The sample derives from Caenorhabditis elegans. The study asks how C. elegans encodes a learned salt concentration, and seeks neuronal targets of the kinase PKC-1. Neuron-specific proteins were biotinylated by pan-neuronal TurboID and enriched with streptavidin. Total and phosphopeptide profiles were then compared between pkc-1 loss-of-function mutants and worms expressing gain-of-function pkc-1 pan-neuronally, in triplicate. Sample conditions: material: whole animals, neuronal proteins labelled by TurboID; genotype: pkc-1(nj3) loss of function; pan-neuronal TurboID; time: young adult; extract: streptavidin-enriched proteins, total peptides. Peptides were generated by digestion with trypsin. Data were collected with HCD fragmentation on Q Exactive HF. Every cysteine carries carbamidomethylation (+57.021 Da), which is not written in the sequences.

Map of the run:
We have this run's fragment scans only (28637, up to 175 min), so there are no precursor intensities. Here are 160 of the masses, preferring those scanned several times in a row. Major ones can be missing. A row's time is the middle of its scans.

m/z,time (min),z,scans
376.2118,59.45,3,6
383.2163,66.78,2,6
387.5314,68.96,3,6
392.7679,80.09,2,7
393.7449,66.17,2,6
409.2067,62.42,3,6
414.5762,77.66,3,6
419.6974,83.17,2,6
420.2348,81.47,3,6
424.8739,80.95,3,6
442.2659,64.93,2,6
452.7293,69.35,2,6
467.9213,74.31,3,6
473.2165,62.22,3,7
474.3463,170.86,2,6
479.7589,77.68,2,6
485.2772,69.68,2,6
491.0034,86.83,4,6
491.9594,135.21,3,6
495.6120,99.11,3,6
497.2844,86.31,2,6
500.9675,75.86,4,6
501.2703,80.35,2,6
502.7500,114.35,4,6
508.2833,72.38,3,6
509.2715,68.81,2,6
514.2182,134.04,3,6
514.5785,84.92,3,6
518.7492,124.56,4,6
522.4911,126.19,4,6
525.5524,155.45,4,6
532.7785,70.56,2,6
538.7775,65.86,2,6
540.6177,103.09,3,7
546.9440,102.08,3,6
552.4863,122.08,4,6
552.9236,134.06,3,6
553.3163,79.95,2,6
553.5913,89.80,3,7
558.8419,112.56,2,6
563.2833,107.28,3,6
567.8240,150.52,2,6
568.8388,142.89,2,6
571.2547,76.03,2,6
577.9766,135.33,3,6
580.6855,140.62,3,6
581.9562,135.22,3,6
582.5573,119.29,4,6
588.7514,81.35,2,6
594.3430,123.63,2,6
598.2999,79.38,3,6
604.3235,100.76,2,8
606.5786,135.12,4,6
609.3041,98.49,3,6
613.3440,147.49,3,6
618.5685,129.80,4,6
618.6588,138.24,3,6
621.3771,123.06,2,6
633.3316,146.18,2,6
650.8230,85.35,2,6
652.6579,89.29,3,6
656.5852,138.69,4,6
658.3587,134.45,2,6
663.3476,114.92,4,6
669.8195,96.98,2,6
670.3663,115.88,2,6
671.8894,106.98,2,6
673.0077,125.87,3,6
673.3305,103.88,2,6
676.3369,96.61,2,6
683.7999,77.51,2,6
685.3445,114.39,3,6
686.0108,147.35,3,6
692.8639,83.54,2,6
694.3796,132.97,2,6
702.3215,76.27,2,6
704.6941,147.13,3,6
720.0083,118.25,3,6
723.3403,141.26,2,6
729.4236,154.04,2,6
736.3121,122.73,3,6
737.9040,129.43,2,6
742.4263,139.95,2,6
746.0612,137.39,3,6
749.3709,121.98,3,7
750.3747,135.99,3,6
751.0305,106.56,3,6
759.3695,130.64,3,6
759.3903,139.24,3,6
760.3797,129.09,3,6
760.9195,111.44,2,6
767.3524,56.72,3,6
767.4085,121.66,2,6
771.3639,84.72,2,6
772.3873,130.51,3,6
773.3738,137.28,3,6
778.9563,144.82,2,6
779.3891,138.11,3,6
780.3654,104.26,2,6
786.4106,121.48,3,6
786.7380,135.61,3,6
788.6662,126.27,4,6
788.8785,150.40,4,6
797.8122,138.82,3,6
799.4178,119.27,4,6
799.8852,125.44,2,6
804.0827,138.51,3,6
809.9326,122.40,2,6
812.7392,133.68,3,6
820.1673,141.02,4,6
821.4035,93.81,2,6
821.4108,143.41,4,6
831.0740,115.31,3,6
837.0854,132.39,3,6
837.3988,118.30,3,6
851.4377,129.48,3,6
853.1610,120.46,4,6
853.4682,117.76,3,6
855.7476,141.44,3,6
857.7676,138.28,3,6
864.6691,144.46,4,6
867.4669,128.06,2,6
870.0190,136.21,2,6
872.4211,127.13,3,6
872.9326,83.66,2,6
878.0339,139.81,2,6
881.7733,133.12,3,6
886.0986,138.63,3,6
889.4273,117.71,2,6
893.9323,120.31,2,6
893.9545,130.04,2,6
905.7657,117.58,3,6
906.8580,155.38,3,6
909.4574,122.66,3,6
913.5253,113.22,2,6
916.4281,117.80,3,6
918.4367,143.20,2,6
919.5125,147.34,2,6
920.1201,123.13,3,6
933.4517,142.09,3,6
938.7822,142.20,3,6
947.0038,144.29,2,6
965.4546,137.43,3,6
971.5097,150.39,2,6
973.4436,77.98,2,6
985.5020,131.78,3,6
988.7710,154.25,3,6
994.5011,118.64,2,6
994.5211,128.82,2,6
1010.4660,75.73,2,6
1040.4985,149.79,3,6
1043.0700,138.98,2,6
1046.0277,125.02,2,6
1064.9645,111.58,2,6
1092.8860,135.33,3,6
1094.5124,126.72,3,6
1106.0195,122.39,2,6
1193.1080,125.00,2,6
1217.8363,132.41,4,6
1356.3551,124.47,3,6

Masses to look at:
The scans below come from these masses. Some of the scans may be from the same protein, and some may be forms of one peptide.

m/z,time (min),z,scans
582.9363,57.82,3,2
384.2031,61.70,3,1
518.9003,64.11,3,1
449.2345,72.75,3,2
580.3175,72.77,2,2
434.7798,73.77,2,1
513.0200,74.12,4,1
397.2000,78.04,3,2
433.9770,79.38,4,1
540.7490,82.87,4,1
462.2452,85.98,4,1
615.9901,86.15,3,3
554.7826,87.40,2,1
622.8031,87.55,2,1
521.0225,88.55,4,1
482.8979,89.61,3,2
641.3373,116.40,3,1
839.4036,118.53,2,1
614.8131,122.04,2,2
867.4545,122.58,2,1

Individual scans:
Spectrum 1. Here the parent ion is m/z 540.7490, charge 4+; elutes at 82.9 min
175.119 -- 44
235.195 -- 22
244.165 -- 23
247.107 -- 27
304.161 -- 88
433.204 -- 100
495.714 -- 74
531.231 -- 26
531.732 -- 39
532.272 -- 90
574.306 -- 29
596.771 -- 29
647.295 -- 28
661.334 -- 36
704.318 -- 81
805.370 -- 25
Rank 1: NDAHGHFQTALYTGDVEER
Assignment confidence: fairly high, 90%
Protein: Coatomer subunit alpha (copa-1, Q9N4H7)
Annotation:
* 175.119 = y1
* 304.161 = y2
* 433.204 = y3
* 495.714 = b9-H2O^2
* 531.231 = b10-H2O^2
* 532.272 = y4
* 596.771 = b11^2
* 647.295 = y5
* 704.318 = y6
* 805.370 = y7

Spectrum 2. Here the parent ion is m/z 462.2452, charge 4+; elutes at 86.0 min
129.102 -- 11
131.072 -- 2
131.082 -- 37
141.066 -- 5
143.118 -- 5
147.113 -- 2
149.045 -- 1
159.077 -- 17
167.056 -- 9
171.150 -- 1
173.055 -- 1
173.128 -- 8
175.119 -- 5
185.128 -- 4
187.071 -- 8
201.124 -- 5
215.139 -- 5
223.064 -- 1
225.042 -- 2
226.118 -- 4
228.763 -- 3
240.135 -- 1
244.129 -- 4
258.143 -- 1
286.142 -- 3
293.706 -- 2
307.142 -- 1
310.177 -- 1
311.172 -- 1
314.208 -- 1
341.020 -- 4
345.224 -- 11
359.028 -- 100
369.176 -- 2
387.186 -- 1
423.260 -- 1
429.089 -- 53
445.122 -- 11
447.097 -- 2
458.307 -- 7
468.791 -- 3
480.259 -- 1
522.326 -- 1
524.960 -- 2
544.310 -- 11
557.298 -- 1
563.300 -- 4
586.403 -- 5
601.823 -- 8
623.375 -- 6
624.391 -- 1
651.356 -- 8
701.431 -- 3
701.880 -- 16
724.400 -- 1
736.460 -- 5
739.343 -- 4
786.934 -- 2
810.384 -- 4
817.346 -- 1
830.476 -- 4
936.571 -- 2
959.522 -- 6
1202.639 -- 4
Rank 1: SADGLTVDKEEDKLGIR
Assignment confidence: high, 99%
Protein: Short/branched chain specific acyl-CoA dehydrogenase, mitochondrial (acdh-1, H2KZG6)
Annotation:
* 131.082 = a2
* 141.066 = b2-H2O
* 159.077 = b2
* 175.119 = y1
* 286.142 = internal-DGL
* 293.706 = y5^2
* 314.208 = internal-LTV
* 345.224 = y3
* 369.176 = internal-KEE-H2O
* 387.186 = internal-KEE
* 458.307 = y4
* 480.259 = y8^2
* 524.960 = y14^3
* 544.310 = y9^2
* 563.300 = y15^3
* 586.403 = y5
* 601.823 = y10^2
* 651.356 = y11^2
* 701.431 = y6
* 701.880 = y12^2
* 786.934 = y14^2
* 830.476 = y7
* 959.522 = y8
* 1202.639 = y10

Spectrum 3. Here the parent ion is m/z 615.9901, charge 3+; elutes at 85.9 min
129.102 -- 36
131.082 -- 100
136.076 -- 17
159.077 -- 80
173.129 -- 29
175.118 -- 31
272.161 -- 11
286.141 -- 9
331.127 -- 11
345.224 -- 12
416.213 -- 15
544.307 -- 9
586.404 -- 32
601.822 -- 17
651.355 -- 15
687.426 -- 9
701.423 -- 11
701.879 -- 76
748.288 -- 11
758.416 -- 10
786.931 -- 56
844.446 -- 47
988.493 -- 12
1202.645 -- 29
The same neutral mass as scan 2, in a different charge state and at about the same time. Shared peaks include scan 2's y5, y6, y9^2, y10, y10^2, y11^2, y12^2 and y14^2.
Rank 1: SADGLTVDKEEDKLGIR
Assignment confidence: high, 99%
Protein: Short/branched chain specific acyl-CoA dehydrogenase, mitochondrial (acdh-1, H2KZG6)
Annotation:
* 131.082 = a2
* 159.077 = b2
* 175.118 = y1
* 272.161 = internal-GLT
* 286.141 = internal-DGL
* 331.127 = b4
* 345.224 = y3
* 544.307 = y9^2
* 586.404 = y5
* 601.822 = y10^2
* 651.355 = y11^2
* 701.423 = y6
* 701.879 = y12^2
* 758.416 = y13^2
* 786.931 = y14^2
* 844.446 = y15^2
* 1202.645 = y10

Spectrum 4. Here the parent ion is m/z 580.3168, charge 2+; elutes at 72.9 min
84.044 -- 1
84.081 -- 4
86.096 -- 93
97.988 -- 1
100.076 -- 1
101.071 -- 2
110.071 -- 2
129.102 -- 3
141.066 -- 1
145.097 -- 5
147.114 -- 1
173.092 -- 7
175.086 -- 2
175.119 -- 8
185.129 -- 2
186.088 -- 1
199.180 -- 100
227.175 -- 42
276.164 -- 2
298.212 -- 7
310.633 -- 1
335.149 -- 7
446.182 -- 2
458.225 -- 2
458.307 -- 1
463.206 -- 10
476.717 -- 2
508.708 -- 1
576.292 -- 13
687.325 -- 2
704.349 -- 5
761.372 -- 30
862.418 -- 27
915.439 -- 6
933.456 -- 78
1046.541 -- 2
Rank 1: LIATGQLQCR
Assignment confidence: high, 99%
Protein: 26S proteasome non-ATPase regulatory subunit 6 (rpn-7, Q20585)
Annotation:
* 84.044 = imm(Q-NH3)
* 86.096 = imm(L/I)
* 101.071 = imm(Q)
* 145.097 = internal-AT-CO
* 173.092 = internal-AT
* 175.119 = y1
* 185.129 = internal-IA
* 186.088 = internal-GQ
* 199.180 = a2
* 227.175 = b2
* 298.212 = b3
* 335.149 = y2
* 446.182 = y3-NH3
* 458.225 = y8-H2O^2
* 463.206 = y3
* 576.292 = y4
* 687.325 = y5-NH3
* 704.349 = y5
* 761.372 = y6
* 862.418 = y7
* 915.439 = y8-H2O
* 933.456 = y8
* 1046.541 = y9

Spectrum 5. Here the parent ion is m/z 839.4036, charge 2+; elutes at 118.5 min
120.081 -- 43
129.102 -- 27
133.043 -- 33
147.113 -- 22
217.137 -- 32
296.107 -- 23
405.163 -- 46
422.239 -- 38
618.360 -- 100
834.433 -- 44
Rank 1: MLCYYLSEPVFQK
Assignment confidence: fairly high, 90%
Protein: Puromycin-sensitive aminopeptidase (pam-1, Q4TT88)
Annotation:
* 120.081 = imm(F)
* 129.102 = y1-H2O
* 133.043 = imm(C(cam))
* 147.113 = y1
* 217.137 = a2
* 405.163 = b3
* 422.239 = y3
* 618.360 = y5
* 834.433 = y7

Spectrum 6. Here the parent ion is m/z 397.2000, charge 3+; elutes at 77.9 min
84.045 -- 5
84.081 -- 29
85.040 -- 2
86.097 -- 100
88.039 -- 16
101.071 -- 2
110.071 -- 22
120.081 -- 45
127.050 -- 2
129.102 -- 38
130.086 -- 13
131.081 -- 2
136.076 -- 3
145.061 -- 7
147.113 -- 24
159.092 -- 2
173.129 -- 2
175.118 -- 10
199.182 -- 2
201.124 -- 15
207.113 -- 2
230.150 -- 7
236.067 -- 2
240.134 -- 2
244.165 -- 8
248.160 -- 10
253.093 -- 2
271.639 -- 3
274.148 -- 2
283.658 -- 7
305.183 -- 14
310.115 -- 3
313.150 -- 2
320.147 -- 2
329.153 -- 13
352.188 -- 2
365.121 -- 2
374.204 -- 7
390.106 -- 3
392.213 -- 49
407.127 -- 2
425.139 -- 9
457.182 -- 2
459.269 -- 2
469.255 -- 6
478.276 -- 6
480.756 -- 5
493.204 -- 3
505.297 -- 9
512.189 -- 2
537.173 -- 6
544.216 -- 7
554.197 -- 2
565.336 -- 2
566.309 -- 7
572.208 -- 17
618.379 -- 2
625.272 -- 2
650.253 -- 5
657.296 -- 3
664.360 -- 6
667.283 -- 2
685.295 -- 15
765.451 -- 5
Rank 1: DGDHFLISGTK
Assignment confidence: high, 99%
Protein: Short/branched chain specific acyl-CoA dehydrogenase, mitochondrial (acdh-1, H2KZG6)
Annotation:
* 84.081 = imm(K-NH3)
* 86.097 = imm(L/I)
* 88.039 = a1
* 110.071 = imm(H)
* 120.081 = imm(F)
* 129.102 = y1-H2O
* 130.086 = y1-NH3
* 145.061 = a2
* 147.113 = y1
* 173.129 = internal-IS-CO
* 201.124 = internal-IS
* 230.150 = y2-H2O
* 248.160 = y2
* 253.093 = internal-DH
* 305.183 = y3
* 310.115 = internal-GDH
* 374.204 = y4-H2O
* 392.213 = y4
* 407.127 = b4-H2O
* 425.139 = b4
* 457.182 = internal-GDHF
* 505.297 = y5
* 544.216 = a5
* 554.197 = b5-H2O
* 572.208 = b5
* 618.379 = y6
* 657.296 = a6
* 667.283 = b6-H2O
* 685.295 = b6
* 765.451 = y7

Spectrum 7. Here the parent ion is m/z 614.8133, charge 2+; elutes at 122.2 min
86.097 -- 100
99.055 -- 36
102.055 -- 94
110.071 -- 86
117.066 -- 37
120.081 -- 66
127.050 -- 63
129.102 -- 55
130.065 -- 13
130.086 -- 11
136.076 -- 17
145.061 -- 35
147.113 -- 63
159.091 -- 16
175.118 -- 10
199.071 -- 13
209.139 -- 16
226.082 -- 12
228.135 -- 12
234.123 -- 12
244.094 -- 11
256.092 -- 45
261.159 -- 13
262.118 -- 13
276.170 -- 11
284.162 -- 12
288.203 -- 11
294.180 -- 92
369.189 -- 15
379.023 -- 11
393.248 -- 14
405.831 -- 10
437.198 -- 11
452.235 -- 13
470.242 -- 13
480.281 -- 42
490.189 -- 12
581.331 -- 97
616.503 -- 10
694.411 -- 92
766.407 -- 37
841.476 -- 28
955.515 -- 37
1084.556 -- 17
Rank 1: GSENFLTSVFK
Assignment confidence: high, 99%
Protein: Piwi domain-containing protein (csr-1, H2KZD5)
Annotation:
* 86.097 = imm(L/I)
* 102.055 = imm(E)
* 117.066 = a2
* 120.081 = imm(F)
* 127.050 = b2-H2O
* 129.102 = y1-H2O
* 130.086 = y1-NH3
* 145.061 = b2
* 147.113 = y1
* 226.082 = internal-EN-H2O
* 234.123 = internal-NF-CO
* 244.094 = internal-EN
* 256.092 = b3-H2O
* 261.159 = internal-FL
* 262.118 = internal-NF
* 276.170 = y2-H2O
* 294.180 = y2
* 393.248 = y3
* 480.281 = y4
* 581.331 = y5
* 694.411 = y6
* 841.476 = y7
* 955.515 = y8
* 1084.556 = y9

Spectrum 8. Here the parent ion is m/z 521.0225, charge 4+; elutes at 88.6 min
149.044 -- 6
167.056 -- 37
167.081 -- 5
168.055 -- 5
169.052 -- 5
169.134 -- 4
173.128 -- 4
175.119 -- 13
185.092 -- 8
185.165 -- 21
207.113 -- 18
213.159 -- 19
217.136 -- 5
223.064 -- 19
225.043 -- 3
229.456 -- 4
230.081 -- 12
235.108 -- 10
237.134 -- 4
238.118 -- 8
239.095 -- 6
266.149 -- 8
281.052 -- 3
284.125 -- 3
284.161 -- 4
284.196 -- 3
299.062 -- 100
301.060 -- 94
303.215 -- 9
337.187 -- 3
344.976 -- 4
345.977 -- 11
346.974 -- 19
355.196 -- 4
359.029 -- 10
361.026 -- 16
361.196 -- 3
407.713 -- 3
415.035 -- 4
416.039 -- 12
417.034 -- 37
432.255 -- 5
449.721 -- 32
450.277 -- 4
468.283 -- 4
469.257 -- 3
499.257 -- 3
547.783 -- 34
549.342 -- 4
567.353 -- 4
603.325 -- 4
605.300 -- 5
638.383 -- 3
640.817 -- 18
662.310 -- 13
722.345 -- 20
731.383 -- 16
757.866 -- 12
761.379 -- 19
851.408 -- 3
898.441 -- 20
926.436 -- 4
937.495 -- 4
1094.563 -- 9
Rank 1: VLAPSVAYADPVHVDDEKR
Assignment confidence: high, 99%
Protein: Piwi domain-containing protein (csr-1, H2KZD5)
Annotation:
* 175.119 = y1
* 185.165 = a2
* 213.159 = b2
* 266.149 = internal-PSV-H2O
* 284.125 = internal-ADP
* 284.161 = internal-PSV
* 284.196 = b3
* 303.215 = y2
* 355.196 = internal-APSV
* 432.255 = y3
* 449.721 = y7^2
* 450.277 = b5-H2O
* 468.283 = b5
* 499.257 = y8^2
* 547.783 = y9^2
* 549.342 = b6-H2O
* 567.353 = b6
* 605.300 = y10^2
* 638.383 = b7
* 640.817 = y11^2
* 662.310 = y5
* 722.345 = y12^2
* 757.866 = y13^2
* 761.379 = y6
* 898.441 = y7
* 926.436 = y17-NH3^2
* 1094.563 = y9

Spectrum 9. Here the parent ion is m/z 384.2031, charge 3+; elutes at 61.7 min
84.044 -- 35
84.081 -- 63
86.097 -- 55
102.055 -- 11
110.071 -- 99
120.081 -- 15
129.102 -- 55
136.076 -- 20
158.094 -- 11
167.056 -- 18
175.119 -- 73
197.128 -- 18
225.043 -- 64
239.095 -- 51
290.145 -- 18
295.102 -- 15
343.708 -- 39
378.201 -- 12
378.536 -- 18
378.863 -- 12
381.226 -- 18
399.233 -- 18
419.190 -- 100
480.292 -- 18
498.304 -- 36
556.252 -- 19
Rank 1: EIRVPHEDR
Assignment confidence: high, 99%
Protein: Plectin/eS10 N-terminal domain-containing protein (rps-10, O01869)
Annotation:
* 84.044 = imm(E-H2O)
* 86.097 = imm(L/I)
* 102.055 = a1
* 110.071 = imm(H)
* 158.094 = y1-NH3
* 175.119 = y1
* 197.128 = internal-VP
* 290.145 = y2
* 378.201 = parent-H2O^3
* 381.226 = b3-H2O
* 399.233 = b3
* 419.190 = y3
* 480.292 = b4-H2O
* 498.304 = b4
* 556.252 = y4

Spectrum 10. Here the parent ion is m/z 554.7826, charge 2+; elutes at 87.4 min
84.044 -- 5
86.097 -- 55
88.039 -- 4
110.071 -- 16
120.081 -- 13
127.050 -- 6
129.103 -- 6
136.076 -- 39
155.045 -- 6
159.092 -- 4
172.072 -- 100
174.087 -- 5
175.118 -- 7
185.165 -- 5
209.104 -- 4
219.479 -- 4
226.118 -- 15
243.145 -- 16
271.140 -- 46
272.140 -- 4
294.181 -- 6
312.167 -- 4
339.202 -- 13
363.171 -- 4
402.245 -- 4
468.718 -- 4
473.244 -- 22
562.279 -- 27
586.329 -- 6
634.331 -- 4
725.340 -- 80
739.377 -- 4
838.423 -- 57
Rank 1: GNVLYCLNR
Assignment confidence: high, 99%
Protein: Coatomer subunit alpha (copa-1, Q9N4H7)
Annotation:
* 86.097 = imm(L/I)
* 136.076 = imm(Y)
* 155.045 = b2-NH3
* 172.072 = b2
* 175.118 = y1
* 243.145 = a3
* 271.140 = b3
* 363.171 = y5^2
* 402.245 = y3
* 562.279 = y4
* 725.340 = y5
* 838.423 = y6

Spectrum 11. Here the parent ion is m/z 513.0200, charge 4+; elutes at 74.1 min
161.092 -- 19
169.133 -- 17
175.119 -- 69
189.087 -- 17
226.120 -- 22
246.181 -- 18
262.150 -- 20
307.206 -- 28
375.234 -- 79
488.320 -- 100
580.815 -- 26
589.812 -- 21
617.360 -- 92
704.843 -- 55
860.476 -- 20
Rank 1: STKKPVDDGNFDKEIISR
Assignment confidence: high, 99%
Protein: 26S proteasome non-ATPase regulatory subunit 6 (rpn-7, Q20585)
Annotation:
* 161.092 = a2
* 175.119 = y1
* 189.087 = b2
* 262.150 = y2
* 375.234 = y3
* 488.320 = y4
* 589.812 = y10^2
* 617.360 = y5
* 704.843 = y12^2
* 860.476 = y7

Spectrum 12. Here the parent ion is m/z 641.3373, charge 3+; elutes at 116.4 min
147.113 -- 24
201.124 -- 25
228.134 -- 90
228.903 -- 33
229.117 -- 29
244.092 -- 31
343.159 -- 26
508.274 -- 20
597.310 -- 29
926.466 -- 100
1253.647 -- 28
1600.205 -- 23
Rank 1: GGIVNEVDLVESLNAGHAK
Assignment confidence: fairly high, 90%
Protein: D-3-phosphoglycerate dehydrogenase (phdh-1, O17626)
Annotation:
* 147.113 = y1
* 201.124 = y2-NH3
* 228.134 = b3
* 229.117 = internal-EV
* 244.092 = internal-NE
* 343.159 = internal-VNE
* 597.310 = y6
* 926.466 = y9
* 1253.647 = y12

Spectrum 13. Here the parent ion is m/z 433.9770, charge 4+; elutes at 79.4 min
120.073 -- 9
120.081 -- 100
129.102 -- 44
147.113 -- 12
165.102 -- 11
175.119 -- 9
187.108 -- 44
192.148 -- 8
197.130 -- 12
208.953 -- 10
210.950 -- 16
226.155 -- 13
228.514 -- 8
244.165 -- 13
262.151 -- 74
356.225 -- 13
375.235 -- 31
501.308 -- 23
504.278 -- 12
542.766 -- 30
Against scan 11, the neutral mass is about 316.17 Da lighter. Recurring here: that scan's y1, y2 and y3.
Rank 1: KPVDDGNFDKEIISR
Assignment confidence: fairly high, 90%
Protein: 26S proteasome non-ATPase regulatory subunit 6 (rpn-7, Q20585)
Annotation:
* 120.081 = imm(F)
* 175.119 = y1
* 197.130 = internal-PV
* 226.155 = b2
* 262.151 = y2
* 375.235 = y3
* 504.278 = y8^2

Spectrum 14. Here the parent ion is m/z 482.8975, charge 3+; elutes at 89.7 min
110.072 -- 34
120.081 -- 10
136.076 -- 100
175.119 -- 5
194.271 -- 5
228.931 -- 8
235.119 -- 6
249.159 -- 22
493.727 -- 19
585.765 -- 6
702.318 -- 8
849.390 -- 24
Rank 1: YLSPHFNYYSR
Assignment confidence: high, 99%
Protein: 26S proteasome non-ATPase regulatory subunit 6 (rpn-7, Q20585)
Annotation:
* 110.072 = imm(H)
* 120.081 = imm(F)
* 136.076 = imm(Y)
* 175.119 = y1
* 235.119 = internal-PH
* 249.159 = a2
* 493.727 = y7^2
* 585.765 = y9^2
* 702.318 = y5
* 849.390 = y6

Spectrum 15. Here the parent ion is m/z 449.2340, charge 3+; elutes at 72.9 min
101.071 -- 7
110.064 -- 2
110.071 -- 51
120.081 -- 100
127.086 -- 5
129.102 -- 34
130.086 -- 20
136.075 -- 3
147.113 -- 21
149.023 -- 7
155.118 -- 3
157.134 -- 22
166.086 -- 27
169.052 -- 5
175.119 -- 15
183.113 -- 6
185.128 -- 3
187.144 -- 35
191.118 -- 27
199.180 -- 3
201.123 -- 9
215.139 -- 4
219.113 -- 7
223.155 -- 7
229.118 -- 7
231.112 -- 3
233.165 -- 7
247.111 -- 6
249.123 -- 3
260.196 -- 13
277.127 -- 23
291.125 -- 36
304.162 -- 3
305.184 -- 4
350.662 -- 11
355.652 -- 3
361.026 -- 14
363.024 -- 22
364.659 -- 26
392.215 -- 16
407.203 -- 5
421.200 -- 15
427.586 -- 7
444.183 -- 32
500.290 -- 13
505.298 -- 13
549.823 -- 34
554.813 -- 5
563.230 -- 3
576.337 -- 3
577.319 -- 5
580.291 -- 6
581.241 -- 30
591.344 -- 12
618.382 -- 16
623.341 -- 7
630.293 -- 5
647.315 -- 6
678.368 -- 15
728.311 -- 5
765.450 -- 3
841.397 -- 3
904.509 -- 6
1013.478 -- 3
Compared with scan 6, the neutral mass is about 156.10 Da heavier. The peaks in common include that scan's y1, y3, y4, y5, y6 and y7. Moved by the same mass: scan 6's b4 to 581.241 (b5 here), b5 to 728.311 (b6 here), b6 to 841.397 (b7 here).
Rank 1: RDGDHFLISGTK
Assignment confidence: high, 99%
Protein: Short/branched chain specific acyl-CoA dehydrogenase, mitochondrial (acdh-1, H2KZG6)
Annotation:
* 110.071 = imm(H)
* 120.081 = imm(F)
* 129.102 = y1-H2O
* 130.086 = y1-NH3
* 147.113 = y1
* 183.113 = internal-IS-H2O
* 201.123 = internal-IS
* 291.125 = b5^2
* 305.184 = y3
* 355.652 = b6-H2O^2
* 364.659 = b6^2
* 392.215 = y4
* 421.200 = b7^2
* 444.183 = b4
* 505.298 = y5
* 563.230 = b5-H2O
* 581.241 = b5
* 618.382 = y6
* 728.311 = b6
* 765.450 = y7
* 841.397 = b7

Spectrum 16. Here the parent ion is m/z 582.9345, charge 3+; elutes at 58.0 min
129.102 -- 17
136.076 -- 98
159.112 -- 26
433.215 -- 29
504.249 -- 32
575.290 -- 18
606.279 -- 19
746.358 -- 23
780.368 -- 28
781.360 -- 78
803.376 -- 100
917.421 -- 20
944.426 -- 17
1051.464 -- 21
Rank 1: RDGPPSGGGYGGGGAASGNR
Assignment confidence: fairly high, 90%
Protein: RNA-binding protein FUS (fust-1, Q18265)
Annotation:
* 136.076 = imm(Y)
* 433.215 = y4
* 504.249 = y5
* 575.290 = y6
* 746.358 = y9
* 781.360 = b9
* 803.376 = y10
* 944.426 = b10

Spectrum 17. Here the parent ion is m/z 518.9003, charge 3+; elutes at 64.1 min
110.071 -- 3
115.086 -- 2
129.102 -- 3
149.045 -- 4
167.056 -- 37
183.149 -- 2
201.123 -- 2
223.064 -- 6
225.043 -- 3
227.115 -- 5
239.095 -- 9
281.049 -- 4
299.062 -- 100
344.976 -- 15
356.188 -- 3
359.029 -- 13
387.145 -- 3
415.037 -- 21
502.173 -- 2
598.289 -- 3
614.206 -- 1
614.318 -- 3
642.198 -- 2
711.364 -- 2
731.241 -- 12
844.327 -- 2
Rank 1: LDKQEPLGGDDCHA
Assignment confidence: fairly high, 90%
Protein: T-complex protein 1 subunit alpha (cct-1, P41988)
Annotation:
* 110.071 = imm(H)
* 201.123 = a2
* 227.115 = y2
* 356.188 = b6^2
* 387.145 = y3
* 502.173 = y4
* 614.318 = b5
* 711.364 = b6
* 731.241 = y7
* 844.327 = y8

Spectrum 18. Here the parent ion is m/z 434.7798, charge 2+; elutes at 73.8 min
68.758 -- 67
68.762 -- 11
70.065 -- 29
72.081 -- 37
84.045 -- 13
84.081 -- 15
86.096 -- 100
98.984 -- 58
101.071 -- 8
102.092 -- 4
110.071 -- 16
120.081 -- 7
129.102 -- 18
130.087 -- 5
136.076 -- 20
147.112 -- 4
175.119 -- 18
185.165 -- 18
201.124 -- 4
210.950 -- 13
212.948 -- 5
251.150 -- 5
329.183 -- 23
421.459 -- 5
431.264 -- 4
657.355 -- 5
Rank 1: no confident match

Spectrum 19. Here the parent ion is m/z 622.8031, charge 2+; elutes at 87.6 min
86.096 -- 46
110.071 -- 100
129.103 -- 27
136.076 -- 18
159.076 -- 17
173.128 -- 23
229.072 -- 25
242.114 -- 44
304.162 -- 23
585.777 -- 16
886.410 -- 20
Rank 1: SATVATCYLMK
Assignment confidence: low, 60%
Other candidates: other (low, 40%)
Protein: Phosphatidylglycerophosphatase and protein-tyrosine phosphatase 1 (CELE_F28C6.8, I2HA91), if the peptide is right
Annotation:
* 86.096 = imm(L/I)
* 129.103 = y1-H2O
* 136.076 = imm(Y)
* 159.076 = b2
* 242.114 = b3-H2O
* 886.410 = y7

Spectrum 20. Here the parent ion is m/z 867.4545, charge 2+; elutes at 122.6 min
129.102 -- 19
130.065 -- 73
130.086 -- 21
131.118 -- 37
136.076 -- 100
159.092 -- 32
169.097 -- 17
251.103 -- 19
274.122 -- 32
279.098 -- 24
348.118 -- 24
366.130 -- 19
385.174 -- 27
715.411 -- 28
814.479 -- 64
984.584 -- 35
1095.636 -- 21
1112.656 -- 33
Rank 1: LCGSGFQAVVNAAQAIK
Assignment confidence: fairly high, 90%
Protein: 3-ketoacyl-CoA thiolase, mitochondrial (acaa-2, O45552)
Annotation:
* 129.102 = y1-H2O
* 130.086 = y1-NH3
* 274.122 = b2
* 715.411 = y7
* 814.479 = y8
* 984.584 = y10

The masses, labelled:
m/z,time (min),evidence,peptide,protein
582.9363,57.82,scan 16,RDGPPSGGGYGGGGAASGNR,fust-1
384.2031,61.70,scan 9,EIRVPHEDR,rps-10
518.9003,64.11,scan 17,LDKQEPLGGDDCHA,cct-1
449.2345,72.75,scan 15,RDGDHFLISGTK,acdh-1
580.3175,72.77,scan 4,LIATGQLQCR,rpn-7
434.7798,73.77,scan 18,unassigned,-
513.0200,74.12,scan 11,STKKPVDDGNFDKEIISR,rpn-7
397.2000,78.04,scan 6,DGDHFLISGTK,acdh-1
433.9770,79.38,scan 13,KPVDDGNFDKEIISR,rpn-7
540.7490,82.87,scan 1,NDAHGHFQTALYTGDVEER,copa-1
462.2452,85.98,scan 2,SADGLTVDKEEDKLGIR,acdh-1
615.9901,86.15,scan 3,SADGLTVDKEEDKLGIR,acdh-1
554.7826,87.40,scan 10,GNVLYCLNR,copa-1
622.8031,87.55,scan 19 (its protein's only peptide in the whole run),SATVATCYLMK (uncertain),"Phosphatidylglycerophosphatase and protein-tyrosine phosphatase 1 (I2HA91), if the peptide is right (rests on one peptide)"
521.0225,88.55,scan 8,VLAPSVAYADPVHVDDEKR,csr-1
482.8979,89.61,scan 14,YLSPHFNYYSR,rpn-7
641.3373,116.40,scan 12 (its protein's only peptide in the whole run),GGIVNEVDLVESLNAGHAK,phdh-1 (rests on one peptide)
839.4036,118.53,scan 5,MLCYYLSEPVFQK,pam-1
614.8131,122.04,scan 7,GSENFLTSVFK,csr-1
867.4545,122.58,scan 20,LCGSGFQAVVNAAQAIK,acaa-2

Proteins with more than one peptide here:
- Scans 1 and 10: 2 peptides of Coatomer subunit alpha (copa-1, Q9N4H7). These scans cover residues 579-587 and 731-749 of its 1232 residues.
- Scans 2, 3, 6 and 15: 3 peptides of Short/branched chain specific acyl-CoA dehydrogenase, mitochondrial (acdh-1, H2KZG6). These scans cover residues 185-196 and 231-247 of its 427 residues.
- Scans 4, 11, 13 and 14: 4 peptides of 26S proteasome non-ATPase regulatory subunit 6 (rpn-7, Q20585). These scans cover residues 8-25, 308-318 and 358-367 of its 410 residues.
- Scans 7 and 8: 2 peptides of Piwi domain-containing protein (csr-1, H2KZD5). These scans cover residues 563-581 and 649-659 of its 1030 residues.